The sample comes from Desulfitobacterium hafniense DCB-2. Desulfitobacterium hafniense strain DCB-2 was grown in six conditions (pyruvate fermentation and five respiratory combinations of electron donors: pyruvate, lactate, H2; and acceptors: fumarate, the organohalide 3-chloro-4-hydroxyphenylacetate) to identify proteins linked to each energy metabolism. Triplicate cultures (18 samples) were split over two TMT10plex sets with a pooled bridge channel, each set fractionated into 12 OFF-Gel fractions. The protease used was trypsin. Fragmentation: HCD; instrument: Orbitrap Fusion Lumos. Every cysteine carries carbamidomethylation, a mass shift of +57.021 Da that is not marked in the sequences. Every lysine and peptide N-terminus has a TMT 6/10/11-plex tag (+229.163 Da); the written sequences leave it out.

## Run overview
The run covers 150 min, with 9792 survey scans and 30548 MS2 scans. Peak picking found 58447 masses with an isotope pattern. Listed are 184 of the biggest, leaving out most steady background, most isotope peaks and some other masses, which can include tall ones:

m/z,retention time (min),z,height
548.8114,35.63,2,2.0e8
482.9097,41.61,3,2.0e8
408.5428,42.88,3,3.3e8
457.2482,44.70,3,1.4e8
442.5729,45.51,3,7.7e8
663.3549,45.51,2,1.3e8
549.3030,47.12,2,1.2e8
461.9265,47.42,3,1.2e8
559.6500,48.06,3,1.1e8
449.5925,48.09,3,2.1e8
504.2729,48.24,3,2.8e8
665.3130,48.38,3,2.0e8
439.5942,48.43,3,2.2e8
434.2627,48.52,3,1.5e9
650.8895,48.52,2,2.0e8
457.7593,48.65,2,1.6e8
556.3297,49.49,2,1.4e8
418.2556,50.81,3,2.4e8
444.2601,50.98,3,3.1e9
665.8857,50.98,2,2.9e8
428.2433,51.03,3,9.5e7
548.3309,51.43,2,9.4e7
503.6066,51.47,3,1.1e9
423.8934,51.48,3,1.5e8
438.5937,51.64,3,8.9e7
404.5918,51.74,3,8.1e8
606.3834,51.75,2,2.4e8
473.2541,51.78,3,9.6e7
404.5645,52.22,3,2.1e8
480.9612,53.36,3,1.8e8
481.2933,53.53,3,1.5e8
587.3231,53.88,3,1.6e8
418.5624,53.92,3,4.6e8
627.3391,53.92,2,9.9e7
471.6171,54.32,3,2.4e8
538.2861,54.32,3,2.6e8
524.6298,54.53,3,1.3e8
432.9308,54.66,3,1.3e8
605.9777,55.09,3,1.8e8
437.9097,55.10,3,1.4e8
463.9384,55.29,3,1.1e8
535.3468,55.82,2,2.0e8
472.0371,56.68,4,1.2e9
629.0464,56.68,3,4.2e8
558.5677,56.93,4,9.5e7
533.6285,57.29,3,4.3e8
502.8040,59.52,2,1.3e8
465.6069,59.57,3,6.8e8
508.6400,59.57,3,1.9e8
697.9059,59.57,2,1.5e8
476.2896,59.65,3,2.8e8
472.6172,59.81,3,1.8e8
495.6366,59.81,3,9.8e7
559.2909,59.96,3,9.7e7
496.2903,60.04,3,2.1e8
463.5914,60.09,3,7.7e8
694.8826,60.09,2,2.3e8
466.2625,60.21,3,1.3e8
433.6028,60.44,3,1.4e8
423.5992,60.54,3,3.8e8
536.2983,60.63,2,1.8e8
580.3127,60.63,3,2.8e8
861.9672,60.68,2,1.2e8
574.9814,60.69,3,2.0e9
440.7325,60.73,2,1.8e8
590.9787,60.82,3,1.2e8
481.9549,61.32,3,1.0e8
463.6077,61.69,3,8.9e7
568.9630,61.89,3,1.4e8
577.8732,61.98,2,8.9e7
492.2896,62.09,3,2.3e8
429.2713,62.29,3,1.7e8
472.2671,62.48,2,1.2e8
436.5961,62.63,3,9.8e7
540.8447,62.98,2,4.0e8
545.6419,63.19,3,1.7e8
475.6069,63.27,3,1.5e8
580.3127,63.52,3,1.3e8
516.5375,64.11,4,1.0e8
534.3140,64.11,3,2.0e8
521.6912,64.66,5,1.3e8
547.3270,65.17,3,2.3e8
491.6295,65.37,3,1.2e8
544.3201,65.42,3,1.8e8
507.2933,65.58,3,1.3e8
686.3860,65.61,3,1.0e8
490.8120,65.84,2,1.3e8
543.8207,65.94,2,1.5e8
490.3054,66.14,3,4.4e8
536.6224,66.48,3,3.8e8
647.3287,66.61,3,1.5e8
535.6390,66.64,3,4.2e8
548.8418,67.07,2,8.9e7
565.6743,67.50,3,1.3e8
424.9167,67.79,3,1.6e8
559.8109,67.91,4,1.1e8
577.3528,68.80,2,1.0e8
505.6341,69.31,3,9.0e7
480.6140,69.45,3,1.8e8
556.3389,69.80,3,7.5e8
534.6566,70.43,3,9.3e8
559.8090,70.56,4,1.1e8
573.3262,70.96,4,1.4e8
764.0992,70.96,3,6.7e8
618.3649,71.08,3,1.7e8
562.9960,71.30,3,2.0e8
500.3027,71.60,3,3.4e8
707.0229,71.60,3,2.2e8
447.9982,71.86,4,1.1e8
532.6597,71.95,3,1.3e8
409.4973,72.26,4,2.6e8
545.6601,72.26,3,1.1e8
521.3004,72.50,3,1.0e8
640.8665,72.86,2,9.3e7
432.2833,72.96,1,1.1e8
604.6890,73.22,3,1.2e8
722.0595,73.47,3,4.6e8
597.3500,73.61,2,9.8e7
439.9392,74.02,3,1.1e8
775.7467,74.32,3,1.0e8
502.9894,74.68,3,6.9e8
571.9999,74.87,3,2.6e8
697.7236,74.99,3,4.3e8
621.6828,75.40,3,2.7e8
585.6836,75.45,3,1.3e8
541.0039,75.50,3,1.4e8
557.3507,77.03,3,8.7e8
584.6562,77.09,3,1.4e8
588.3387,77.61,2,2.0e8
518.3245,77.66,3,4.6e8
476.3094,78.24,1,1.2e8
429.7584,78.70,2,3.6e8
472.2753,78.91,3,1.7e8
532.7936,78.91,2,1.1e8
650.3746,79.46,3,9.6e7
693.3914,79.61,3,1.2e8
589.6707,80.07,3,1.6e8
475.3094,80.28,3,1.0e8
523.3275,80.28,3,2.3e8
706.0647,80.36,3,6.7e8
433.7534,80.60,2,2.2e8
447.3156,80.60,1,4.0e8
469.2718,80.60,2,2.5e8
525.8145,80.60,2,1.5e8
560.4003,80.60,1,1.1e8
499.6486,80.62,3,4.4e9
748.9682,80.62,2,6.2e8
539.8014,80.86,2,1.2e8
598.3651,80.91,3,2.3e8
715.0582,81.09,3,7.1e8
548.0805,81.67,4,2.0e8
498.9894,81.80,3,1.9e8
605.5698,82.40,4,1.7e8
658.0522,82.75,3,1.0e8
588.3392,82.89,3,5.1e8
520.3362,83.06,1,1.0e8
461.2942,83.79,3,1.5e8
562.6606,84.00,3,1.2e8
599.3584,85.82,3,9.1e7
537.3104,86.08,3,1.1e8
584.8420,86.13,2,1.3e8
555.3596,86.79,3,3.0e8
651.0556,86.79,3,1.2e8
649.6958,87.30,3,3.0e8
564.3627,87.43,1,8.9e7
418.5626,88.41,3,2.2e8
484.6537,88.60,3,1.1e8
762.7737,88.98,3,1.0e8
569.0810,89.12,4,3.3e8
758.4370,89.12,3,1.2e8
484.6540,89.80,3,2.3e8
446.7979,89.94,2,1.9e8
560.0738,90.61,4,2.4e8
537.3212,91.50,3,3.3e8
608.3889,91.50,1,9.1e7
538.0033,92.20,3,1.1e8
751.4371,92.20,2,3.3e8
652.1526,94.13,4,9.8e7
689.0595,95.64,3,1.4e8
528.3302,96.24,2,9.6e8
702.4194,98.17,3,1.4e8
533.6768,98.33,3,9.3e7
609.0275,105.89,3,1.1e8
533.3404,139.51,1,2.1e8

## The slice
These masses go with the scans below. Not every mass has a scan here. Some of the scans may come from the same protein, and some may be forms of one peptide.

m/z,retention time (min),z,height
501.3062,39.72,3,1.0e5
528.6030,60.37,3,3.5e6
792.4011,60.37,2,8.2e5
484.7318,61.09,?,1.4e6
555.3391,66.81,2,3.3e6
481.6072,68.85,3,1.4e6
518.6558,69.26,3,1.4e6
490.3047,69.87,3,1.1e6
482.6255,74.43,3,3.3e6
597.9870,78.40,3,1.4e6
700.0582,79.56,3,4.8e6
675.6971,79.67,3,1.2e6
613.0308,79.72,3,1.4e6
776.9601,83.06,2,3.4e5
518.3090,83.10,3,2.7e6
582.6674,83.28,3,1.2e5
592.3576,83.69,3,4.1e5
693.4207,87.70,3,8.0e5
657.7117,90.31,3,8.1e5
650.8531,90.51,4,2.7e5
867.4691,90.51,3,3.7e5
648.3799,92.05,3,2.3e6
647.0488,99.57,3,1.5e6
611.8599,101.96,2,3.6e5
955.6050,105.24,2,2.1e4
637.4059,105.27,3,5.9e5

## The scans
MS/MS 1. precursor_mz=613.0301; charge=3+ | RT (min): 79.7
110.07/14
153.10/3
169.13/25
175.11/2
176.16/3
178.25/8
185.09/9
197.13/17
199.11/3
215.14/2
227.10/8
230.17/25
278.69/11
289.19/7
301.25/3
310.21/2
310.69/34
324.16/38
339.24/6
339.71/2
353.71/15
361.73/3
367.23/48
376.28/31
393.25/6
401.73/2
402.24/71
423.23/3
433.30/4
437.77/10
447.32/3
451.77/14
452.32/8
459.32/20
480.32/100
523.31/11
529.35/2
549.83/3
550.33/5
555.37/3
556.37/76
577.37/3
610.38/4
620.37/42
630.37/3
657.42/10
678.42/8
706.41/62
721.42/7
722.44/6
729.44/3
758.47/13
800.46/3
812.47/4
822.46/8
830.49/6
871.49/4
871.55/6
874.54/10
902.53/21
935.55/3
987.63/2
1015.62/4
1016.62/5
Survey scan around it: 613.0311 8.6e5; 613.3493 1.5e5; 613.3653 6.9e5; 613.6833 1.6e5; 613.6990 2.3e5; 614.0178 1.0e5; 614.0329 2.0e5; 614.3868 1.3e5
Matched peaks: 376.28 (y1 +K) | 523.31 (y2 +M[Oxidation]) | 620.37 (y3 +P) | 310.69 (y3++) | 721.42 (y4 +T) | 822.46 (y5 +T) | 935.55 (y6 +I) | 367.23 (b1 +H) | 480.32 (b2 +L) | 577.37 (b3 +P) | 289.19 (b3++) | 706.41 (b4 +E) | 353.71 (b4++) | 402.24 (b5++ +P) | 902.53 (b6 +V) | 451.77 (b6++) | 1015.62 (b7 +I) | 459.32 (y2-CH4SO) | 556.37 (y3-CH4SO) | 278.69 (y3-CH4SO++) | 657.42 (y4-CH4SO) | 758.47 (y5-CH4SO) | 871.55 (y6-CH4SO) | 549.83 (b8-H2O++) | 339.24 (a1) | 452.32 (a2) | 678.42 (a4) | 874.54 (a6) | 987.63 (a7) | 169.13 (PV-CO internal) | 197.13 (PV internal) | 199.11 (TP internal) | 215.14 (IT internal) | 227.10 (PE internal) | 310.21 (PVI internal) | 324.16 (PEP internal) | 423.23 (PEPV internal) | 110.07 (immonium H) | 230.17 (whole tag) | 1016.62 (b7 isotope)
Matches:
1. HLPEPVITTPM[Oxidation]K, probability 99%
Source protein: Glycine--tRNA ligase beta subunit (glyS, B8FUJ0)

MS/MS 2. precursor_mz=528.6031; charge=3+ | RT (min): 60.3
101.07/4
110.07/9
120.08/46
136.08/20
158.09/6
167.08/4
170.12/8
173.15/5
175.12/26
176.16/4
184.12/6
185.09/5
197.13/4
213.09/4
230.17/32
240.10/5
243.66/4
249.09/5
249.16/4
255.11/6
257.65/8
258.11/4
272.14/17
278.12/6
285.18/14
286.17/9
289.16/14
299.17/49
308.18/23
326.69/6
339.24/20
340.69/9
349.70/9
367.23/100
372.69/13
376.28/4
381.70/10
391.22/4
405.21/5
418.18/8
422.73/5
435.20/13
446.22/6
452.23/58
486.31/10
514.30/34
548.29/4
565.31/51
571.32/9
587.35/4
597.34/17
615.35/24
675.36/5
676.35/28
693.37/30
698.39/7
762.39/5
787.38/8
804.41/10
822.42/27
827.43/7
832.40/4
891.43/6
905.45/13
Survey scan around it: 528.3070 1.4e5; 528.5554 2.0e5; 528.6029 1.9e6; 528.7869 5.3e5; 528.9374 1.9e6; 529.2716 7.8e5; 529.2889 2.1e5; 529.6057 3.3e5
Matched peaks: 175.12 (y1 +R) | 289.16 (y2 +N) | 452.23 (y3 +Y) | 565.31 (y4 +I) | 693.37 (y5 +Q) | 822.42 (y6 +E) | 367.23 (b1 +H) | 184.12 (b1++) | 514.30 (b2 +F) | 257.65 (b2++) | 615.35 (b3 +T) | 308.18 (b3++) | 762.39 (b4 +M[Oxidation]) | 381.70 (b4++) | 891.43 (b5 +E) | 446.22 (b5++) | 158.09 (y1-NH3) | 272.14 (y2-NH3) | 435.20 (y3-NH3) | 548.29 (y4-NH3) | 676.35 (y5-NH3) | 804.41 (y6-H2O) | 905.45 (y7-CH4SO) | 597.34 (b3-H2O) | 299.17 (b3-H2O++) | 698.39 (b4-CH4SO) | 372.69 (b4-H2O++) | 827.43 (b5-CH4SO) | 339.24 (a1) | 486.31 (a2) | 587.35 (a3) | 240.10 (EQ-H2O internal) | 249.09 (TM[Oxidation] internal) | 258.11 (EQ internal) | 278.12 (YN internal) | 405.21 (QIY internal) | 101.07 (immonium Q) | 110.07 (immonium H) | 120.08 (immonium F) | 136.08 (immonium Y) | 230.17 (whole tag)
Matches:
1. HFTM[Oxidation]EQIYNR, probability 99%
Source protein: HAD superfamily hydrolase-like protein (Dhaf_4177, B8FTU3)

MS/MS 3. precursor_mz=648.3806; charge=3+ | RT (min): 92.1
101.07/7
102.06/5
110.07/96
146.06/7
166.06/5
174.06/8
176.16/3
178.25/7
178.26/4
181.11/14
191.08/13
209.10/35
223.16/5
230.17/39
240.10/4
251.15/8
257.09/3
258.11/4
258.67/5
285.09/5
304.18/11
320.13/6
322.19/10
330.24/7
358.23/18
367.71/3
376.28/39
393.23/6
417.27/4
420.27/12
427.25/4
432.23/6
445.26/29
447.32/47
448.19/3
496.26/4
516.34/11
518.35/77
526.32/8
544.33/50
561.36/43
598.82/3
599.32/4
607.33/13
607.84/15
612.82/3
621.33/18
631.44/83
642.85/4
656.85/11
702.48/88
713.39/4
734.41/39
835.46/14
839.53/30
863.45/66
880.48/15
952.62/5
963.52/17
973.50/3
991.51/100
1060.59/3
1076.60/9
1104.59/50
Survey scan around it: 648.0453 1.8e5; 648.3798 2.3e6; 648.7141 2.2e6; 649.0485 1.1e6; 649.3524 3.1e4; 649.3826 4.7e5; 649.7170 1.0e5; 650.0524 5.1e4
Matched peaks: 376.28 (y1 +K) | 447.32 (y2 +A) | 518.35 (y3 +A) | 631.44 (y4 +L) | 702.48 (y5 +A) | 839.53 (y6 +H) | 420.27 (y6++) | 952.62 (y7 +I) | 358.23 (b1 +Q) | 445.26 (b2 +S) | 544.33 (b3 +V) | 734.41 (b4 +W[Trp->Kynurenin]) | 863.45 (b5 +E) | 991.51 (b6 +Q) | 1104.59 (b7 +I) | 621.33 (b8++ +H) | 656.85 (b9++ +A) | 713.39 (b10++ +L) | 427.25 (b2-H2O) | 526.32 (b3-H2O) | 973.50 (b6-H2O) | 612.82 (b8-NH3++) | 330.24 (a1) | 417.27 (a2) | 516.34 (a3) | 835.46 (a5) | 963.52 (a6) | 1076.60 (a7) | 181.11 (HA-CO internal) | 209.10 (HA internal) | 223.16 (IH-CO internal) | 240.10 (EQ-H2O internal) | 251.15 (IH internal) | 258.11 (EQ internal) | 320.13 (W[Trp->Kynurenin]E internal) | 322.19 (IHA internal) | 393.23 (HALA internal) | 448.19 (W[Trp->Kynurenin]EQ internal) | 101.07 (immonium Q) | 102.06 (immonium E) | 110.07 (immonium H) | 230.17 (whole tag)
Matches:
1. QSVW[Trp->Kynurenin]EQIHALAAK, probability 90%
Source protein: Glycine--tRNA ligase beta subunit (glyS, B8FUJ0)

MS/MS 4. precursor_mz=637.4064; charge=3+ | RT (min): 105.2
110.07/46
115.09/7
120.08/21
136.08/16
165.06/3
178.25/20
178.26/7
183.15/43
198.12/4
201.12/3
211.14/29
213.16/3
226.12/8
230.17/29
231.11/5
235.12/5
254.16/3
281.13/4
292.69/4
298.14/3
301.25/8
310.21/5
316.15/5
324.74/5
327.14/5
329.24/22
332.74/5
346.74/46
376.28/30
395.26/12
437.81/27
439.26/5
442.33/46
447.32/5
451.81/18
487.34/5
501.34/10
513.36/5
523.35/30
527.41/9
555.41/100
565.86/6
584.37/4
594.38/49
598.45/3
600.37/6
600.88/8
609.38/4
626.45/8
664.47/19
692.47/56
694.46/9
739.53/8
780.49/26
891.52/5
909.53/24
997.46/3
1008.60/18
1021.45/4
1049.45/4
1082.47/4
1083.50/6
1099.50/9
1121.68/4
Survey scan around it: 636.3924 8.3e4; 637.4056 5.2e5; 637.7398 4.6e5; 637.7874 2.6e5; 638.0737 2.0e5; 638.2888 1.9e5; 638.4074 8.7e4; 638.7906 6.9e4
Matched peaks: 376.28 (y1 +K) | 523.35 (y2 +F) | 594.38 (y3 +A) | 780.49 (y5 +SV) | 909.53 (y6 +E) | 1008.60 (y7 +V) | 1121.68 (y8 +L) | 329.24 (b1 +V) | 442.33 (b2 +L) | 555.41 (b3 +L) | 692.47 (b4 +H) | 346.74 (b4++) | 395.26 (b5++ +P) | 451.81 (b6++ +L) | 501.34 (b7++ +V) | 565.86 (b8++ +E) | 609.38 (b9++ +S) | 891.52 (y6-H2O) | 600.37 (b9-H2O++) | 301.25 (a1) | 527.41 (a3) | 664.47 (a4) | 183.15 (PL-CO internal) | 211.14 (PL internal) | 213.16 (LV internal) | 235.12 (HP internal) | 298.14 (VES-H2O internal) | 310.21 (PLV internal) | 316.15 (VES internal) | 439.26 (PLVE internal) | 110.07 (immonium H) | 120.08 (immonium F) | 230.17 (whole tag) | 600.88 (b9-H2O++ isotope)
Matches:
1. VLLHPLVESVAFK, probability 99%
Source protein: Polypeptide-transport-associated domain protein FtsQ-type (Dhaf_4059, B8FT53)

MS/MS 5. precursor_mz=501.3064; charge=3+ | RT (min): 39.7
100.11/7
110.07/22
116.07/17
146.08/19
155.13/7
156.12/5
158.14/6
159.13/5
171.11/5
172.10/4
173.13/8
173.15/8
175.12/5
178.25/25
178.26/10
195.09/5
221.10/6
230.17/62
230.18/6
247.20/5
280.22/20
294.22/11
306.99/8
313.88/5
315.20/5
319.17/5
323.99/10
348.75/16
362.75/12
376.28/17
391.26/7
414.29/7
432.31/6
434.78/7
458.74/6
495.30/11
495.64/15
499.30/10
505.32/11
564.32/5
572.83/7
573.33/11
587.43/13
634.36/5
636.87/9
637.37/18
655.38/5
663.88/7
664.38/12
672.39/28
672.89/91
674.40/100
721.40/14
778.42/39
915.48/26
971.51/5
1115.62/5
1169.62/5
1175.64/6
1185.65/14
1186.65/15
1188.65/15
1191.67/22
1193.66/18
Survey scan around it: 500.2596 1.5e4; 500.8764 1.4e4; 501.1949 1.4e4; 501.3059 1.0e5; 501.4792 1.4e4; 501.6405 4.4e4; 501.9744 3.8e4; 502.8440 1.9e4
Matched peaks: 376.28 (y1 +K) | 505.32 (y2 +E) | 634.36 (y3 +E) | 721.40 (y4 +S) | 778.42 (y5 +G) | 915.48 (y6 +H) | 587.43 (b1 +K) | 294.22 (b1++) | 362.75 (b2++ +H) | 391.26 (b3++ +G) | 434.78 (b4++ +S) | 499.30 (b5++ +E) | 495.30 (precursor-H2O+++) | 110.07 (immonium H) | 230.17 (whole tag) | 495.64 (precursor-H2O+++ isotope)
Matches:
1. KHGSEEK, probability 99%
Source protein: Sigma54 specific transcriptional regulator, Fis family (Dhaf_2964, B8FYR4)

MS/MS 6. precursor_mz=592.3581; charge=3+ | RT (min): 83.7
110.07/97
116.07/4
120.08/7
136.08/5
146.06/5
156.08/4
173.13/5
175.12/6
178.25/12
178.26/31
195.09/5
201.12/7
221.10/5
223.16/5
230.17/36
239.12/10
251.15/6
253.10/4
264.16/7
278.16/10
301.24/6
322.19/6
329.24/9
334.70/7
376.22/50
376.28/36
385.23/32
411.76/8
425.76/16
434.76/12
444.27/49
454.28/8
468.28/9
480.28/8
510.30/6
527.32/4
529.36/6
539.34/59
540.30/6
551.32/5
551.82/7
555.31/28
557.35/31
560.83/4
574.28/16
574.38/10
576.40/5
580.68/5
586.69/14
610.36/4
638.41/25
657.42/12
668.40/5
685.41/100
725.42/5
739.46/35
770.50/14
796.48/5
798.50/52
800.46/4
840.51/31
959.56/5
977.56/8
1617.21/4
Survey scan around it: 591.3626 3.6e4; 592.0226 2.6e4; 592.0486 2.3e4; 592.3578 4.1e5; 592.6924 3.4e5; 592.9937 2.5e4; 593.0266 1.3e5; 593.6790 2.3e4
Matched peaks: 376.28 (y1 +K) | 539.34 (y2 +Y) | 638.41 (y3 +V) | 739.46 (y4 +T) | 840.51 (y5 +T) | 977.56 (y6 +H) | 329.24 (b1 +V) | 444.27 (b2 +D) | 557.35 (b3 +I) | 685.41 (b4 +Q) | 798.50 (b5 +L) | 468.28 (b6++ +H) | 959.56 (y6-H2O) | 480.28 (y6-H2O++) | 610.36 (b9-NH3++) | 301.24 (a1) | 529.36 (a3) | 657.42 (a4) | 770.50 (a5) | 173.13 (TV-CO internal) | 201.12 (TV internal) | 221.10 (HT-H2O internal) | 223.16 (LH-CO internal) | 239.12 (HT internal) | 251.15 (LH internal) | 110.07 (immonium H) | 136.08 (immonium Y) | 230.17 (whole tag)
Matches:
1. VDIQLHTTVYK, probability 99%
Source protein: Stage 0 sporulation protein A homolog (Dhaf_0410, B8G1V4)

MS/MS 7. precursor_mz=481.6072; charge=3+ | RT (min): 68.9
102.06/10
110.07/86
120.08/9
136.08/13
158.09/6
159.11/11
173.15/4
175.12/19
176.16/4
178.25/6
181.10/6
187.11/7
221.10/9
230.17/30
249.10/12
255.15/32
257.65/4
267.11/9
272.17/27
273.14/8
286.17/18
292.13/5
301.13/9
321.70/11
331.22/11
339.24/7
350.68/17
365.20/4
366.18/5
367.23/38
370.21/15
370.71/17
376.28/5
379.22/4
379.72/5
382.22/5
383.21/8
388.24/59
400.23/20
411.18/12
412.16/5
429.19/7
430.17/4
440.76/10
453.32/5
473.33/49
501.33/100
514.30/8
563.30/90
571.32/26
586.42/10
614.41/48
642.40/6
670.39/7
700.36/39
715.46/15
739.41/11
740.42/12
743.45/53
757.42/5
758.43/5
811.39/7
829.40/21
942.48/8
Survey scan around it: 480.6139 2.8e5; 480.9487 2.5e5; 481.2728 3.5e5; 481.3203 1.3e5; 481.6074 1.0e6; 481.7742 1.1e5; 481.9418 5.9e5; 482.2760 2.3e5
Matched peaks: 175.12 (y1 +R) | 272.17 (y2 +P) | 400.23 (y3 +Q) | 563.30 (y4 +Y) | 700.36 (y5 +H) | 350.68 (y5++) | 829.40 (y6 +E) | 942.48 (y7 +L) | 331.22 (b1 +T) | 388.24 (b2 +G) | 501.33 (b3 +I) | 614.41 (b4 +L) | 743.45 (b5 +E) | 440.76 (b6++ +H) | 158.09 (y1-NH3) | 255.15 (y2-NH3) | 382.22 (y3-H2O) | 383.21 (y3-NH3) | 811.39 (y6-H2O) | 473.33 (a3) | 586.42 (a4) | 715.46 (a5) | 249.10 (EH-H2O internal) | 267.11 (EH internal) | 273.14 (HY-CO internal) | 292.13 (YQ internal) | 301.13 (HY internal) | 412.16 (EHY-H2O internal) | 429.19 (HYQ internal) | 430.17 (EHY internal) | 102.06 (immonium E) | 110.07 (immonium H) | 136.08 (immonium Y) | 230.17 (whole tag)
Matches:
1. TGILEHYQPR, probability 99%
Source protein: Glycine--tRNA ligase beta subunit (glyS, B8FUJ0)

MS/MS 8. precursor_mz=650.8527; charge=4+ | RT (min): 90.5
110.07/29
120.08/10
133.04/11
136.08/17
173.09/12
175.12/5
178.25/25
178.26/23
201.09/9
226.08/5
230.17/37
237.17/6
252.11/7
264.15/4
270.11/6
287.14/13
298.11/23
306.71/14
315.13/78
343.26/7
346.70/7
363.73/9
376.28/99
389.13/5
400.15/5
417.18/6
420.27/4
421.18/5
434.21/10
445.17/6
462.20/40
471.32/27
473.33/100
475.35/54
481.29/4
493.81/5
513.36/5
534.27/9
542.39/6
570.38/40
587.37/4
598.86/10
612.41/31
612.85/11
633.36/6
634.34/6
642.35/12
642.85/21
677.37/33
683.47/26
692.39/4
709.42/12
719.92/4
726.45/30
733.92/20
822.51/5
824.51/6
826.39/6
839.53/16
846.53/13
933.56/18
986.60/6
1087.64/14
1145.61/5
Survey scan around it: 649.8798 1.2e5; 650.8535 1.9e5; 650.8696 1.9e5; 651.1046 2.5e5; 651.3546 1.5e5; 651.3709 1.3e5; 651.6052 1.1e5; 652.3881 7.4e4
Matched peaks: 376.28 (y1 +K) | 473.33 (y2 +P) | 237.17 (y2++) | 633.36 (y3 +C) | 343.26 (b1 +L) | 471.32 (b2 +Q) | 570.38 (b3 +V) | 683.47 (b4 +I) | 846.53 (b5 +Y) | 933.56 (b6 +S) | 1087.64 (b8 +PG) | 612.85 (b9++ +H) | 677.37 (b10++ +E) | 733.92 (b11++ +L) | 542.39 (a3) | 389.13 (CNN internal) | 421.18 (PGHE internal) | 534.27 (PGHEL internal) | 110.07 (immonium H) | 133.04 (immonium C(cam)) | 136.08 (immonium Y) | 230.17 (whole tag)
Matches:
1. LQVIYSPGHELICNNCPK, probability 99%
Source protein: Sigma54 specific transcriptional regulator, Fis family (Dhaf_2964, B8FYR4)

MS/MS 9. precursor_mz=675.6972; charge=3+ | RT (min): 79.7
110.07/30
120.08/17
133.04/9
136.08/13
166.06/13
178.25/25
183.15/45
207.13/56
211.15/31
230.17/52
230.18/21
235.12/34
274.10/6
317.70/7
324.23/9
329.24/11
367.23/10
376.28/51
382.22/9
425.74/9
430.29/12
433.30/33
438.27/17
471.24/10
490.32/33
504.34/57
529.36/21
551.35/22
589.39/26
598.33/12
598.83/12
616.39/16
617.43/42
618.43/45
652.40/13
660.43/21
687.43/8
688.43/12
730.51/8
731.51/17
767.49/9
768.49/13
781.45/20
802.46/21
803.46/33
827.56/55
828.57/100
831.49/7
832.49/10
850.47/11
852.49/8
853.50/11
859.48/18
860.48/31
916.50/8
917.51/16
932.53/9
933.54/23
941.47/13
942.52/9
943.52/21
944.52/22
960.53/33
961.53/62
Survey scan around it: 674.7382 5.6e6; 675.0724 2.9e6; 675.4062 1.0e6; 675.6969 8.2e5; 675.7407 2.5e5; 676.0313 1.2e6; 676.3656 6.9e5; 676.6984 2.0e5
Matched peaks: 376.28 (y1 +K) | 490.32 (y2 +N) | 589.39 (y3 +V) | 660.43 (y4 +A) | 367.23 (b1 +H) | 438.27 (b2 +A) | 551.35 (b3 +L) | 652.40 (b4 +T) | 781.45 (b5 +E) | 941.47 (b6 +C) | 471.24 (b6++) | 317.70 (b4-H2O++) | 382.22 (b5-H2O++) | 110.07 (immonium H) | 120.08 (immonium F) | 133.04 (immonium C(cam)) | 136.08 (immonium Y) | 230.17 (whole tag)
Matches:
1. HALTECFNYAVNK, probability 99%
Source protein: HAD superfamily hydrolase-like protein (Dhaf_4177, B8FTU3)

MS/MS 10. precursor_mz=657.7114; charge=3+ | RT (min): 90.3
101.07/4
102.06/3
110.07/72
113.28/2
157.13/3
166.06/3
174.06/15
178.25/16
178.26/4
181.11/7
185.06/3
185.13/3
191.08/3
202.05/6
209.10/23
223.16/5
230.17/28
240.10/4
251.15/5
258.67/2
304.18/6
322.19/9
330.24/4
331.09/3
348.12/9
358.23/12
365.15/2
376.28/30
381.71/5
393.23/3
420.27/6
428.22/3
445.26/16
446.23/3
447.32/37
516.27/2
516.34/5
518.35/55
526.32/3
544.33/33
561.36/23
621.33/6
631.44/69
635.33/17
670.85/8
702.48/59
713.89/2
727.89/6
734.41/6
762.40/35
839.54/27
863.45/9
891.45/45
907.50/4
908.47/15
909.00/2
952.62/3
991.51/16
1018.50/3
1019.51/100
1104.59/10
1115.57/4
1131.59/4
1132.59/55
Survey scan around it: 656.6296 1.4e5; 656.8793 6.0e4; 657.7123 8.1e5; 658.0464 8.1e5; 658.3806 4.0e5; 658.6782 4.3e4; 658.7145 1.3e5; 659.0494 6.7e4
Against scan 3, this peptide measures about 27.99 Da heavier. Shared peaks include that scan's y1, y2, y3, y4, y5, y6, y6++ and y7. Shifted by that mass, divided by the ion's charge: scan 3's b4 to 762.40, b5 to 891.45, b6 to 1019.51, b7 to 1132.59, b8++ to 635.33.
Matched peaks: 376.28 (y1 +K) | 447.32 (y2 +A) | 518.35 (y3 +A) | 631.44 (y4 +L) | 702.48 (y5 +A) | 839.54 (y6 +H) | 420.27 (y6++) | 952.62 (y7 +I) | 358.23 (b1 +Q) | 445.26 (b2 +S) | 544.33 (b3 +V) | 762.40 (b4 +W[Dioxidation]) | 891.45 (b5 +E) | 1019.51 (b6 +Q) | 1132.59 (b7 +I) | 635.33 (b8++ +H) | 670.85 (b9++ +A) | 526.32 (b3-H2O) | 1115.57 (b7-NH3) | 330.24 (a1) | 516.34 (a3) | 734.41 (a4) | 863.45 (a5) | 991.51 (a6) | 1104.59 (a7) | 157.13 (AL-CO internal) | 181.11 (HA-CO internal) | 185.13 (AL internal) | 209.10 (HA internal) | 223.16 (IH-CO internal) | 251.15 (IH internal) | 322.19 (IHA internal) | 348.12 (W[Dioxidation]E internal) | 393.23 (HALA internal) | 101.07 (immonium Q) | 102.06 (immonium E) | 110.07 (immonium H) | 230.17 (whole tag)
Matches:
1. QSVW[Dioxidation]EQIHALAAK, probability 90%
Source protein: Glycine--tRNA ligase beta subunit (glyS, B8FUJ0)

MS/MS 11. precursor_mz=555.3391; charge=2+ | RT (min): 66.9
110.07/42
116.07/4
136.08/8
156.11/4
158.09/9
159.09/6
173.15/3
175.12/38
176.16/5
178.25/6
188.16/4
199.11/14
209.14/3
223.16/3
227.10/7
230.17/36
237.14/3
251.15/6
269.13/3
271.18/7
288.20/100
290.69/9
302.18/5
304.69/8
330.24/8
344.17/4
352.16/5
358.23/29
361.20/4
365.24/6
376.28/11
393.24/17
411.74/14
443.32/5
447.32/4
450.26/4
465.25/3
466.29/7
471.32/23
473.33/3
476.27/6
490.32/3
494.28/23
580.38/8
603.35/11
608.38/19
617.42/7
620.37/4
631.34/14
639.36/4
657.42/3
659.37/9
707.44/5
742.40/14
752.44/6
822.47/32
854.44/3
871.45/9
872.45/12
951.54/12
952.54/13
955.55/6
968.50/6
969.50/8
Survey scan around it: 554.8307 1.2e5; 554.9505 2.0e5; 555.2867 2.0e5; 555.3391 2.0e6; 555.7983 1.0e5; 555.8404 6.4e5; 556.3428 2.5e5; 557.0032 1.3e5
Matched peaks: 175.12 (y1 +R) | 288.20 (y2 +L) | 639.36 (y5 +HVD) | 752.44 (y6 +L) | 358.23 (b1 +Q) | 471.32 (b2 +L) | 608.38 (b3 +H) | 707.44 (b4 +V) | 822.47 (b5 +D) | 411.74 (b5++) | 158.09 (y1-NH3) | 271.18 (y2-NH3) | 330.24 (a1) | 443.32 (a2) | 580.38 (a3) | 209.14 (HV-CO internal) | 223.16 (LH-CO internal) | 237.14 (HV internal) | 251.15 (LH internal) | 352.16 (HVD internal) | 465.25 (LHVD internal) | 110.07 (immonium H) | 230.17 (whole tag)
Matches:
1. QLHVDLR, probability 99%
Source protein: Altronate dehydratase (Dhaf_3275, B8G2E3)

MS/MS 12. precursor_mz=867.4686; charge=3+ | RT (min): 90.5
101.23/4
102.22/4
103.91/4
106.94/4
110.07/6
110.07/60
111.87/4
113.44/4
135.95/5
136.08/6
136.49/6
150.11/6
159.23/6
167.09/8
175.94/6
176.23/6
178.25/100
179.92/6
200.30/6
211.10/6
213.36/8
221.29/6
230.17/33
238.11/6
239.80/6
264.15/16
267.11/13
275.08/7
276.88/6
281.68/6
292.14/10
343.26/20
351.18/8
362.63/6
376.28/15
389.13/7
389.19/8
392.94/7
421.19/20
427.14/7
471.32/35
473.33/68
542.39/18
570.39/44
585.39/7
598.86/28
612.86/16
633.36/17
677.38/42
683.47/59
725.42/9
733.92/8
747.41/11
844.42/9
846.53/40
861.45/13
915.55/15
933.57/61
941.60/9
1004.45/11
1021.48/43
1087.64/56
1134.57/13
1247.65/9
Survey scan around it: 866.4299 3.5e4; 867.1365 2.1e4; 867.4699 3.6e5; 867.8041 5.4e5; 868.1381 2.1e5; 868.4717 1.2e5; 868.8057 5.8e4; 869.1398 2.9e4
The same neutral mass as scan 8, at another charge and at about the same time. Recurring here: scan 8's b6, b8, b9++, b10++, b11++, y1, y2 and y3.
Matched peaks: 376.28 (y1 +K) | 473.33 (y2 +P) | 633.36 (y3 +C) | 747.41 (y4 +N) | 861.45 (y5 +N) | 1021.48 (y6 +C) | 1134.57 (y7 +I) | 1247.65 (y8 +L) | 343.26 (b1 +L) | 471.32 (b2 +Q) | 570.39 (b3 +V) | 683.47 (b4 +I) | 846.53 (b5 +Y) | 933.57 (b6 +S) | 1087.64 (b8 +PG) | 612.86 (b9++ +H) | 677.38 (b10++ +E) | 733.92 (b11++ +L) | 844.42 (y5-NH3) | 1004.45 (y6-NH3) | 915.55 (b6-H2O) | 542.39 (a3) | 267.11 (HE internal) | 275.08 (CN internal) | 292.14 (PGH internal) | 389.13 (CNN internal) | 421.19 (PGHE internal) | 110.07 (immonium H) | 136.08 (immonium Y) | 230.17 (whole tag)
Matches:
1. LQVIYSPGHELICNNCPK, probability 99%
Source protein: Sigma54 specific transcriptional regulator, Fis family (Dhaf_2964, B8FYR4)

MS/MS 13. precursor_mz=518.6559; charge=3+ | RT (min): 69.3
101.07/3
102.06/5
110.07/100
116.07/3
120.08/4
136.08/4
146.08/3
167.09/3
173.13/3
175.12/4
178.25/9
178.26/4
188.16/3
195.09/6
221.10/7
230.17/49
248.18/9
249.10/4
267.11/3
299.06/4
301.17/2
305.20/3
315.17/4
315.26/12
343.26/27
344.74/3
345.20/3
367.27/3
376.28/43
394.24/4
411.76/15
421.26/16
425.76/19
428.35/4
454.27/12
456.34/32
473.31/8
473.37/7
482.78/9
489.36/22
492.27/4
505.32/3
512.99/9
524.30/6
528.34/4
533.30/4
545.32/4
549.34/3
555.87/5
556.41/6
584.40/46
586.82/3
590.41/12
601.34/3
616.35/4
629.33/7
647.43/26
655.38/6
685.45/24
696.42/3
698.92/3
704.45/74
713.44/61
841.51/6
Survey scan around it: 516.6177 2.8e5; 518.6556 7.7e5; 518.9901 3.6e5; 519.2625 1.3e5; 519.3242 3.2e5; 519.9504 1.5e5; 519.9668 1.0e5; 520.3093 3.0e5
Matched peaks: 376.28 (y1 +K) | 489.36 (y2 +L) | 590.41 (y3 +T) | 647.43 (y4 +G) | 704.45 (y5 +G) | 841.51 (y6 +H) | 421.26 (y6++) | 343.26 (b1 +I) | 456.34 (b2 +I) | 584.40 (b3 +Q) | 713.44 (b4 +E) | 425.76 (b5++ +H) | 454.27 (b6++ +G) | 482.78 (b7++ +G) | 533.30 (b8++ +T) | 696.42 (b4-NH3) | 524.30 (b8-H2O++) | 315.26 (a1) | 428.35 (a2) | 556.41 (a3) | 685.45 (a4) | 167.09 (HG-CO internal) | 195.09 (HG internal) | 249.10 (EH-H2O internal) | 267.11 (EH internal) | 101.07 (immonium Q) | 102.06 (immonium E) | 110.07 (immonium H) | 230.17 (whole tag)
Matches:
1. IIQEHGGTLK, probability 99%
Source protein: Altronate dehydratase (Dhaf_3275, B8G2E3)

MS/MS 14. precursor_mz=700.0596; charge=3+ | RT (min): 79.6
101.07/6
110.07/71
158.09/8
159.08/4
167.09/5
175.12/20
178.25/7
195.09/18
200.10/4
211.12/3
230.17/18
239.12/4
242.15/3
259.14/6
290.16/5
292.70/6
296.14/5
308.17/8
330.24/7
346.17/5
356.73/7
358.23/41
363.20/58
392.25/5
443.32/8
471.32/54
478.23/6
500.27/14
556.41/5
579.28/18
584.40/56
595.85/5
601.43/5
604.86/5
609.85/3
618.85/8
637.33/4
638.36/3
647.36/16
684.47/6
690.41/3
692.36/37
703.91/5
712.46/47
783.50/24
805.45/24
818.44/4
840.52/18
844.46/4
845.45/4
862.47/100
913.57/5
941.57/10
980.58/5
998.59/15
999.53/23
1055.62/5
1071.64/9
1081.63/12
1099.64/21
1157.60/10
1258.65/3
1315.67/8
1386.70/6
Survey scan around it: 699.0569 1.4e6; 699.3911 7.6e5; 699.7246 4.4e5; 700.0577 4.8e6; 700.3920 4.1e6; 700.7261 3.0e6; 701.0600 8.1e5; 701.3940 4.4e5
Matched peaks: 175.12 (y1 +R) | 363.20 (y3 +ST) | 478.23 (y4 +D) | 579.28 (y5 +T) | 692.36 (y6 +L) | 805.45 (y7 +I) | 862.47 (y8 +G) | 999.53 (y9 +H) | 500.27 (y9++) | 1157.60 (y11 +GT) | 1258.65 (y12 +T) | 1315.67 (y13 +G) | 1386.70 (y14 +A) | 358.23 (b1 +Q) | 471.32 (b2 +L) | 584.40 (b3 +L) | 712.46 (b4 +Q) | 783.50 (b5 +A) | 840.52 (b6 +G) | 941.57 (b7 +T) | 998.59 (b8 +G) | 1099.64 (b9 +T) | 618.85 (b10++ +H) | 647.36 (b11++ +G) | 703.91 (b12++ +I) | 158.09 (y1-NH3) | 259.14 (y2-NH3) | 346.17 (y3-NH3) | 844.46 (y8-H2O) | 845.45 (y8-NH3) | 980.58 (b8-H2O) | 1081.63 (b9-H2O) | 609.85 (b10-H2O++) | 638.36 (b11-H2O++) | 330.24 (a1) | 443.32 (a2) | 556.41 (a3) | 684.47 (a4) | 913.57 (a7) | 1071.64 (a9) | 159.08 (GT internal) | 167.09 (HG-CO internal) | 195.09 (HG internal) | 200.10 (QA internal) | 211.12 (TH-CO internal) | 239.12 (TH internal) | 242.15 (LQ internal) | 296.14 (GTH internal) | 308.17 (HGI internal) | 101.07 (immonium Q) | 110.07 (immonium H) | 230.17 (whole tag)
Matches:
1. QLLQAGTGTHGILTDSTR, probability 99%
Source protein: DUF5317 domain-containing protein (Dhaf_0458, B8G202)

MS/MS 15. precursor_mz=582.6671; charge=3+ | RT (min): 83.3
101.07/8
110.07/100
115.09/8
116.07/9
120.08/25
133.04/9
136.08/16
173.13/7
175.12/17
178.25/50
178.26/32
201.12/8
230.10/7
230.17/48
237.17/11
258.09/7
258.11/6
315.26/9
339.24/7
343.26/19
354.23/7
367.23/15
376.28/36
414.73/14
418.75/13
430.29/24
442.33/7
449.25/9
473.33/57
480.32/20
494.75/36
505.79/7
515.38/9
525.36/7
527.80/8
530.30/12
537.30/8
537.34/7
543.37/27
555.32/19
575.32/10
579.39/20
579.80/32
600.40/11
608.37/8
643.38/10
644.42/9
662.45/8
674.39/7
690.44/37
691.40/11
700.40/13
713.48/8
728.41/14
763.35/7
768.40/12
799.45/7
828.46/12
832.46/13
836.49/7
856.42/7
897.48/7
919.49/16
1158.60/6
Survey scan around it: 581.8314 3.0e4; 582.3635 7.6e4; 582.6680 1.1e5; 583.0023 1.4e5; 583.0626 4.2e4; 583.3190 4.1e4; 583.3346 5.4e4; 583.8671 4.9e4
Matched peaks: 175.12 (y1 +R) | 575.32 (y5) | 674.39 (y6 +V) | 832.46 (y8 +GT) | 919.49 (y9 +S) | 343.26 (b1 +I) | 430.29 (b2 +S) | 543.37 (b3 +I) | 690.44 (b4 +F) | 700.40 (b11++) | 525.36 (b3-H2O) | 527.80 (b8-H2O++) | 315.26 (a1) | 515.38 (a3) | 662.45 (a4) | 110.07 (immonium H) | 120.08 (immonium F) | 230.17 (whole tag)
Matches:
1. ISIFHSGTVVETAR, probability 99%
Source protein: Nickel import system ATP-binding protein NikD (Dhaf_2553, B8FV71)

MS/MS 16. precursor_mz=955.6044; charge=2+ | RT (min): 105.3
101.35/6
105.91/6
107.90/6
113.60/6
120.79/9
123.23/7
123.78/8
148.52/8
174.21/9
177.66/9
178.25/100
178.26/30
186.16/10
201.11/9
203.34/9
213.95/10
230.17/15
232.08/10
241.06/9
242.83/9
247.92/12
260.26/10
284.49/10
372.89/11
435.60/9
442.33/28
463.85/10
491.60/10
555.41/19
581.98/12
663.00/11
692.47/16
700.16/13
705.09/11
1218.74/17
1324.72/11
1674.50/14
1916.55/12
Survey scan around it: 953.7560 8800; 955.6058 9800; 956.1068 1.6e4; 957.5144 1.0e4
The same neutral mass as scan 4, in a different charge state and at about the same time. Shared peaks include scan 4's b2, b3 and b4.
Matched peaks: 1218.74 (y9) | 442.33 (b2 +VL) | 555.41 (b3 +L) | 692.47 (b4 +H) | 230.17 (whole tag)
Matches:
1. VLLHPLVESVAFK, probability 90%
Source protein: Polypeptide-transport-associated domain protein FtsQ-type (Dhaf_4059, B8FT53)

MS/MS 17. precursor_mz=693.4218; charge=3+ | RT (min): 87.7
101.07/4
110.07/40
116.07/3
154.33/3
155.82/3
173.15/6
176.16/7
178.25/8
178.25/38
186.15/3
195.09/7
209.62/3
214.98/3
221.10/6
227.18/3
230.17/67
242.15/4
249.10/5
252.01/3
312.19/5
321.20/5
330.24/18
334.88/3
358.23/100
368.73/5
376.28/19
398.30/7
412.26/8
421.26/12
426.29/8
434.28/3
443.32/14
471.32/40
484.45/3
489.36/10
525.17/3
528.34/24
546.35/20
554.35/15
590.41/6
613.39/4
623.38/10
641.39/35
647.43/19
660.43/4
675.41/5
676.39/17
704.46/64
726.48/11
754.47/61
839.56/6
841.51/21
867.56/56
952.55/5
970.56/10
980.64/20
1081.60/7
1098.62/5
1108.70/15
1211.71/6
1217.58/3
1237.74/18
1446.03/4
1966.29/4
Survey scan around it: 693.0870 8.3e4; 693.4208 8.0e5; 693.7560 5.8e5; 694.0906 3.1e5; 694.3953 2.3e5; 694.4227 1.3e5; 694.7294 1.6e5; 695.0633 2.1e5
Compared with scan 13, this peptide measures about 524.30 Da heavier. Recurring here: that scan's y1, y2, y3, y4, y5, y6 and y6++. Shifted by that mass: that scan's b1 to 867.56 (b6 here), b2 to 980.64 (b7 here), b3 to 1108.70 (b8 here), b4 to 1237.74 (b9 here).
Matched peaks: 376.28 (y1 +K) | 489.36 (y2 +L) | 590.41 (y3 +T) | 647.43 (y4 +G) | 704.46 (y5 +G) | 841.51 (y6 +H) | 421.26 (y6++) | 970.56 (y7 +E) | 1098.62 (y8 +Q) | 1211.71 (y9 +I) | 426.29 (b2 +PV) | 554.35 (b3 +Q) | 641.39 (b4 +S) | 754.47 (b5 +L) | 867.56 (b6 +I) | 980.64 (b7 +I) | 1108.70 (b8 +Q) | 1237.74 (b9 +E) | 412.26 (y6-H2O++) | 952.55 (y7-H2O) | 1081.60 (y8-NH3) | 623.38 (b4-H2O) | 398.30 (a2) | 613.39 (a4) | 726.48 (a5) | 839.56 (a6) | 195.09 (HG internal) | 227.18 (LI internal) | 242.15 (IQ internal) | 101.07 (immonium Q) | 110.07 (immonium H) | 230.17 (whole tag)
Matches:
1. PVQSLIIQEHGGTLK, probability 99%
Source protein: Altronate dehydratase (Dhaf_3275, B8G2E3)

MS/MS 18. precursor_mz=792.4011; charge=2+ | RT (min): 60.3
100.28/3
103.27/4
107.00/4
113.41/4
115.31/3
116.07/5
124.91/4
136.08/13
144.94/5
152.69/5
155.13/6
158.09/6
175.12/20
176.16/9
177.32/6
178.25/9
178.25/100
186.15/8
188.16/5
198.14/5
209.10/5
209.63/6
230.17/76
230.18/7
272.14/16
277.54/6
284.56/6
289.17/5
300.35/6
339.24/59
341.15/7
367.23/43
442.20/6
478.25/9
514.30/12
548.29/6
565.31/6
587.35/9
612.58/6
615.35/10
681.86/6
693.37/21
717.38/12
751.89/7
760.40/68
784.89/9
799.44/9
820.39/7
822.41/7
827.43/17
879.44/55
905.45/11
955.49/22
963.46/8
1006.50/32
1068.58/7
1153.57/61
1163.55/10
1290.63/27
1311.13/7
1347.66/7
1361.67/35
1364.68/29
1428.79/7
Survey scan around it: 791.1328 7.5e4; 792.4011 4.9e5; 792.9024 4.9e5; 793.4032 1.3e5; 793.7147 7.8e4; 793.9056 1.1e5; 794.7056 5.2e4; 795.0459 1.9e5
Same neutral mass as scan 2, in a different charge state and at about the same time. Recurring here: scan 2's b1, b2, b3, y1, y2, y4, y5 and y6.
Matched peaks: 175.12 (y1 +R) | 289.17 (y2 +N) | 565.31 (y4 +IY) | 693.37 (y5 +Q) | 822.41 (y6 +E) | 367.23 (b1 +H) | 514.30 (b2 +F) | 615.35 (b3 +T) | 158.09 (y1-NH3) | 272.14 (y2-NH3) | 548.29 (y4-NH3) | 905.45 (y7-CH4SO) | 1006.50 (y8-CH4SO) | 1153.57 (y9-CH4SO) | 827.43 (b5-CH4SO) | 955.49 (b6-CH4SO) | 1068.58 (b7-CH4SO) | 339.24 (a1) | 587.35 (a3) | 760.40 (precursor-CH4SO++) | 136.08 (immonium Y) | 230.17 (whole tag)
Matches:
1. HFTM[Oxidation]EQIYNR, probability 99%
Source protein: HAD superfamily hydrolase-like protein (Dhaf_4177, B8FTU3)

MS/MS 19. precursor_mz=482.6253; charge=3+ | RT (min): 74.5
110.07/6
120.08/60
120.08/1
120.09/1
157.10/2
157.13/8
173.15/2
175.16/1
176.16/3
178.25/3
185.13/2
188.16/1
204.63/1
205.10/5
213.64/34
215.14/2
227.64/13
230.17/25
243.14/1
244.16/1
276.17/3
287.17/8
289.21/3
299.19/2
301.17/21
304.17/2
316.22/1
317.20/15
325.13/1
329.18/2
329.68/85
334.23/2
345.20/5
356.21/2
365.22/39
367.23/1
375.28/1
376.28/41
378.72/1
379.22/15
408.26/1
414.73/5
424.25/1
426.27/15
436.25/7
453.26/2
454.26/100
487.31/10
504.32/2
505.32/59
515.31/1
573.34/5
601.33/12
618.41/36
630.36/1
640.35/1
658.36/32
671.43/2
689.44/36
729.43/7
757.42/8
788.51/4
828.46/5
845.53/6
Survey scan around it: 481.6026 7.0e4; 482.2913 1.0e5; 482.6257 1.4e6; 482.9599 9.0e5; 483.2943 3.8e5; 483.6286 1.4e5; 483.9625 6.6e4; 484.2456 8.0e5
Matched peaks: 376.28 (y1 +K) | 505.32 (y2 +E) | 618.41 (y3 +L) | 689.44 (y4 +A) | 788.51 (y5 +V) | 845.53 (y6 +G) | 317.20 (b1 +S) | 454.26 (b2 +H) | 227.64 (b2++) | 601.33 (b3 +F) | 301.17 (b3++) | 658.36 (b4 +G) | 329.68 (b4++) | 757.42 (b5 +V) | 379.22 (b5++) | 828.46 (b6 +A) | 414.73 (b6++) | 487.31 (y2-H2O) | 244.16 (y2-H2O++) | 671.43 (y4-H2O) | 436.25 (b2-H2O) | 640.35 (b4-H2O) | 289.21 (a1) | 426.27 (a2) | 573.34 (a3) | 630.36 (a4) | 729.43 (a5) | 157.10 (GV internal) | 157.13 (AL-CO internal) | 185.13 (AL internal) | 205.10 (FG internal) | 215.14 (LE-CO internal) | 243.14 (LE internal) | 304.17 (FGV internal) | 110.07 (immonium H) | 120.08 (immonium F) | 230.17 (whole tag)
Matches:
1. SHFGVALEK, probability 99%
Source protein: histidine kinase (Dhaf_2939, B8FYN9)

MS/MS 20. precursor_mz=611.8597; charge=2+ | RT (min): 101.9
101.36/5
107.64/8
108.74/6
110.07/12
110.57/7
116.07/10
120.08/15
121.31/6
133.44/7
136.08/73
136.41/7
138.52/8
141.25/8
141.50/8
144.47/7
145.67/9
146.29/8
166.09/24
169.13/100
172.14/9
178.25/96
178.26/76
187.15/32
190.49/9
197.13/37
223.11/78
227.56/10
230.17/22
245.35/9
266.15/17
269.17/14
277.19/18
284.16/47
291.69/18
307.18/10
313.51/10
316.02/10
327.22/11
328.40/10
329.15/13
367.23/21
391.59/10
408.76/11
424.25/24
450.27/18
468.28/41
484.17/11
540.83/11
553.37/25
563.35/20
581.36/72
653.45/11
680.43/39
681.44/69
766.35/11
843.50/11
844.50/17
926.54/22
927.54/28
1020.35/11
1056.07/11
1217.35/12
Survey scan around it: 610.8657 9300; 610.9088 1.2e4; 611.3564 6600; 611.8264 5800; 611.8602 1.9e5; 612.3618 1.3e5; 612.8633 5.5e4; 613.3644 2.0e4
Matched peaks: 166.09 (y1 +F) | 367.23 (b1 +H) | 468.28 (b2 +T) | 581.36 (b3 +L) | 680.43 (b4 +V) | 843.50 (b5 +Y) | 450.27 (b2-H2O) | 563.35 (b3-H2O) | 926.54 (b6-H2O) | 553.37 (a3) | 110.07 (immonium H) | 120.08 (immonium F) | 136.08 (immonium Y) | 230.17 (whole tag)
Matches:
1. HTLVYTIF, probability 98%
Source protein: histidine kinase (Dhaf_2939, B8FYN9)

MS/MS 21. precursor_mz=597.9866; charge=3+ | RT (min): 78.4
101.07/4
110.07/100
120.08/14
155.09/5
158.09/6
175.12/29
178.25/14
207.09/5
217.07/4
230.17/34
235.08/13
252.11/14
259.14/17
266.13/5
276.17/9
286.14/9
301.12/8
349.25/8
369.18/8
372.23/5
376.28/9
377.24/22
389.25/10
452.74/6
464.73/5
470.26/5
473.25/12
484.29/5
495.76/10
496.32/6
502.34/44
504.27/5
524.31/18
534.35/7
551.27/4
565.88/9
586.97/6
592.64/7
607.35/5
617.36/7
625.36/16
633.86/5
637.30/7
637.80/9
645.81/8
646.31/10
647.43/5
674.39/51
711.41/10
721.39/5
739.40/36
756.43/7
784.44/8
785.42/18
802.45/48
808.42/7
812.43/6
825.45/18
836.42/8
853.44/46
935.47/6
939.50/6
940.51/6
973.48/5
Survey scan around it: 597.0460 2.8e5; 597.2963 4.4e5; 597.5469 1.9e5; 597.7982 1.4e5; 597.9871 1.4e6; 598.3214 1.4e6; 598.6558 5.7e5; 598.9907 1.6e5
Matched peaks: 175.12 (y1 +R) | 276.17 (y2 +T) | 389.25 (y3 +I) | 502.34 (y4 +I) | 617.36 (y5 +D) | 674.39 (y6 +G) | 802.45 (y7 +Q) | 939.50 (y8 +H) | 470.26 (y8++) | 377.24 (b1 +F) | 524.31 (b2 +F) | 625.36 (b3 +T) | 739.40 (b4 +N) | 853.44 (b5 +N) | 495.76 (b6++ +H) | 645.81 (b9++ +QGD) | 158.09 (y1-NH3) | 259.14 (y2-NH3) | 372.23 (y3-NH3) | 784.44 (y7-H2O) | 785.42 (y7-NH3) | 607.35 (b3-H2O) | 721.39 (b4-H2O) | 836.42 (b5-NH3) | 973.48 (b6-NH3) | 551.27 (b7-NH3++) | 637.30 (b9-NH3++) | 349.25 (a1) | 496.32 (a2) | 711.41 (a4) | 825.45 (a5) | 252.11 (NH internal) | 266.13 (HQ internal) | 286.14 (GDI internal) | 301.12 (QGD internal) | 101.07 (immonium Q) | 110.07 (immonium H) | 120.08 (immonium F) | 230.17 (whole tag) | 637.80 (b9-NH3++ isotope) | 646.31 (b9++ isotope) | 940.51 (y8 isotope)
Matches:
1. FFTNNHQGDIITR, probability 99%
Source protein: ABC transporter related (Dhaf_2299, B8FT96)

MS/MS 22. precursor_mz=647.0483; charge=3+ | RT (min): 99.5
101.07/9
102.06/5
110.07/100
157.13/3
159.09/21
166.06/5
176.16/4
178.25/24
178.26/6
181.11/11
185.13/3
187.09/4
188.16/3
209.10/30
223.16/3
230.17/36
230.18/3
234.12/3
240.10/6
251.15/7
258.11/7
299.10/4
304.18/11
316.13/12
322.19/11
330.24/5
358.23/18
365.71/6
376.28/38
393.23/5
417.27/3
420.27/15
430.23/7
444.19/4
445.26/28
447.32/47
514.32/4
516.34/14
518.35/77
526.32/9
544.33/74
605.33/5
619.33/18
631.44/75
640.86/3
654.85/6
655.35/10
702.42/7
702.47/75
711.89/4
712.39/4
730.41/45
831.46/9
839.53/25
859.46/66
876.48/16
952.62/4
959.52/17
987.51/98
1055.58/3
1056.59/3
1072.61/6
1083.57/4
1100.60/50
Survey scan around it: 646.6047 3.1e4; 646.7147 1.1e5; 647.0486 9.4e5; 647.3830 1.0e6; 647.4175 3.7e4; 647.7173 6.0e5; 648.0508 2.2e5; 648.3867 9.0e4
Against scan 3, the neutral mass is about 4.00 Da lighter. The peaks in common include scan 3's y1, y2, y3, y4, y5, y6, y6++ and y7. Moved by the same mass, divided by the ion's charge: scan 3's b4 to 730.41, b5 to 859.46, b6 to 987.51, b7 to 1100.60, b8++ to 619.33.
Matched peaks: 376.28 (y1 +K) | 447.32 (y2 +A) | 518.35 (y3 +A) | 631.44 (y4 +L) | 702.47 (y5 +A) | 839.53 (y6 +H) | 420.27 (y6++) | 952.62 (y7 +I) | 358.23 (b1 +Q) | 445.26 (b2 +S) | 544.33 (b3 +V) | 730.41 (b4 +W) | 859.46 (b5 +E) | 987.51 (b6 +Q) | 1100.60 (b7 +I) | 619.33 (b8++ +H) | 654.85 (b9++ +A) | 526.32 (b3-H2O) | 712.39 (b4-H2O) | 1083.57 (b7-NH3) | 330.24 (a1) | 417.27 (a2) | 516.34 (a3) | 702.42 (a4) | 831.46 (a5) | 959.52 (a6) | 1072.61 (a7) | 157.13 (AL-CO internal) | 181.11 (HA-CO internal) | 185.13 (AL internal) | 209.10 (HA internal) | 223.16 (IH-CO internal) | 240.10 (EQ-H2O internal) | 251.15 (IH internal) | 258.11 (EQ internal) | 316.13 (WE internal) | 322.19 (IHA internal) | 393.23 (HALA internal) | 444.19 (WEQ internal) | 101.07 (immonium Q) | 102.06 (immonium E) | 110.07 (immonium H) | 159.09 (immonium W) | 230.17 (whole tag) | 655.35 (b9++ isotope)
Matches:
1. QSVWEQIHALAAK, probability 99%
Source protein: Glycine--tRNA ligase beta subunit (glyS, B8FUJ0)

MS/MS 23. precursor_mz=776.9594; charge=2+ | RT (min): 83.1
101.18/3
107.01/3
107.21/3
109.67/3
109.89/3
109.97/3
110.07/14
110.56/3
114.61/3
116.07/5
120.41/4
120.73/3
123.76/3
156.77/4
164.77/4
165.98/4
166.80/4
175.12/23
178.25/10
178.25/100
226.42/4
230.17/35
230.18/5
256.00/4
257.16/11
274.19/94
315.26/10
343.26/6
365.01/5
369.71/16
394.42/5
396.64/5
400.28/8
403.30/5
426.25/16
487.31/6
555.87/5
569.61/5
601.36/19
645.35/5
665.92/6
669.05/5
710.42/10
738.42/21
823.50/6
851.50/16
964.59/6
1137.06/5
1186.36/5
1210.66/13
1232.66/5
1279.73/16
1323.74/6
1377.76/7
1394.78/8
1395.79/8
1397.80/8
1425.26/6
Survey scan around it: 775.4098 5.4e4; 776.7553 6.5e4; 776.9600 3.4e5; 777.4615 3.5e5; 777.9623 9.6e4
Matched peaks: 175.12 (y1 +R) | 274.19 (y2 +V) | 1210.66 (y11) | 343.26 (b1 +I) | 400.28 (b2 +G) | 487.31 (b3 +S) | 601.36 (b4 +N) | 738.42 (b5 +H) | 851.50 (b6 +L) | 426.25 (b6++) | 964.59 (b7 +I) | 1279.73 (b10 +SID) | 257.16 (y2-NH3) | 315.26 (a1) | 710.42 (a5) | 823.50 (a6) | 110.07 (immonium H) | 230.17 (whole tag)
Matches:
1. IGSNHLISIDVR, probability 99%
Source protein: Sigma54 specific transcriptional regulator, Fis family (Dhaf_2964, B8FYR4)

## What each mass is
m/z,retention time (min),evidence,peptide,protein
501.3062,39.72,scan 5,KHGSEEK,"Sigma54 specific transcriptional regulator, Fis family (B8FYR4)"
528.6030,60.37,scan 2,HFTM[Oxidation]EQIYNR,HAD superfamily hydrolase-like protein (B8FTU3)
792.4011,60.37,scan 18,HFTM[Oxidation]EQIYNR,HAD superfamily hydrolase-like protein (B8FTU3)
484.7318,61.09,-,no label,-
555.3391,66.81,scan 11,QLHVDLR,Altronate dehydratase (B8G2E3)
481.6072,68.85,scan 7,TGILEHYQPR,glyS
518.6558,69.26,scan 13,IIQEHGGTLK,Altronate dehydratase (B8G2E3)
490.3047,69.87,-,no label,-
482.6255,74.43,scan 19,SHFGVALEK,histidine kinase (B8FYN9)
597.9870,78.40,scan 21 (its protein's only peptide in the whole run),FFTNNHQGDIITR,ABC transporter related (B8FT96) (rests on one peptide)
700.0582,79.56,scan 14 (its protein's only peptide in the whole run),QLLQAGTGTHGILTDSTR,DUF5317 domain-containing protein (B8G202) (rests on one peptide)
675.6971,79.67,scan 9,HALTECFNYAVNK,HAD superfamily hydrolase-like protein (B8FTU3)
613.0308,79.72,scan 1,HLPEPVITTPM[Oxidation]K,glyS
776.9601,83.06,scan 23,IGSNHLISIDVR,"Sigma54 specific transcriptional regulator, Fis family (B8FYR4)"
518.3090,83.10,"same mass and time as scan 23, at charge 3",IGSNHLISIDVR,"Sigma54 specific transcriptional regulator, Fis family (B8FYR4)"
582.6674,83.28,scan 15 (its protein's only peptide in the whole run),ISIFHSGTVVETAR,Nickel import system ATP-binding protein NikD (B8FV71) (rests on one peptide)
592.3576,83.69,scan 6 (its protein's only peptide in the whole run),VDIQLHTTVYK,Stage 0 sporulation protein A homolog (B8G1V4) (rests on one peptide)
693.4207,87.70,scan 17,PVQSLIIQEHGGTLK,Altronate dehydratase (B8G2E3)
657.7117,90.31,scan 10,QSVW[Dioxidation]EQIHALAAK,glyS
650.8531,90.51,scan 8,LQVIYSPGHELICNNCPK,"Sigma54 specific transcriptional regulator, Fis family (B8FYR4)"
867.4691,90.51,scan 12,LQVIYSPGHELICNNCPK,"Sigma54 specific transcriptional regulator, Fis family (B8FYR4)"
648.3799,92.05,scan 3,QSVW[Trp->Kynurenin]EQIHALAAK,glyS
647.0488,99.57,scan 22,QSVWEQIHALAAK,glyS
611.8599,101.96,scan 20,HTLVYTIF,histidine kinase (B8FYN9)
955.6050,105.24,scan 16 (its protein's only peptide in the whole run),VLLHPLVESVAFK,Polypeptide-transport-associated domain protein FtsQ-type (B8FT53) (rests on one peptide)
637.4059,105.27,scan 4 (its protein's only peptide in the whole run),VLLHPLVESVAFK,Polypeptide-transport-associated domain protein FtsQ-type (B8FT53) (rests on one peptide)

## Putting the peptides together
- Scans 1, 3, 7, 10 and 22: 3 peptides of Glycine--tRNA ligase beta subunit (glyS, B8FUJ0). These scans cover residues 221-233, 268-279 and 428-437 of its 690 residues.
- Scans 2, 9 and 18: 2 peptides of HAD superfamily hydrolase-like protein (Dhaf_4177, B8FTU3). These scans cover residues 195-204 and 235-247 of its 719 residues.
- Scans 5, 8, 12 and 23: 3 peptides of Sigma54 specific transcriptional regulator, Fis family (Dhaf_2964, B8FYR4). These scans cover residues 67-84, 393-404 and 535-541 of its 590 residues.
- Scans 11, 13 and 17: 3 peptides of Altronate dehydratase (Dhaf_3275, B8G2E3). These scans cover residues 102-116 and 221-227 of its 385 residues.
- Scans 19 and 20: 2 peptides of histidine kinase (Dhaf_2939, B8FYN9). These scans cover residues 40-48 and 393-400 of its 739 residues.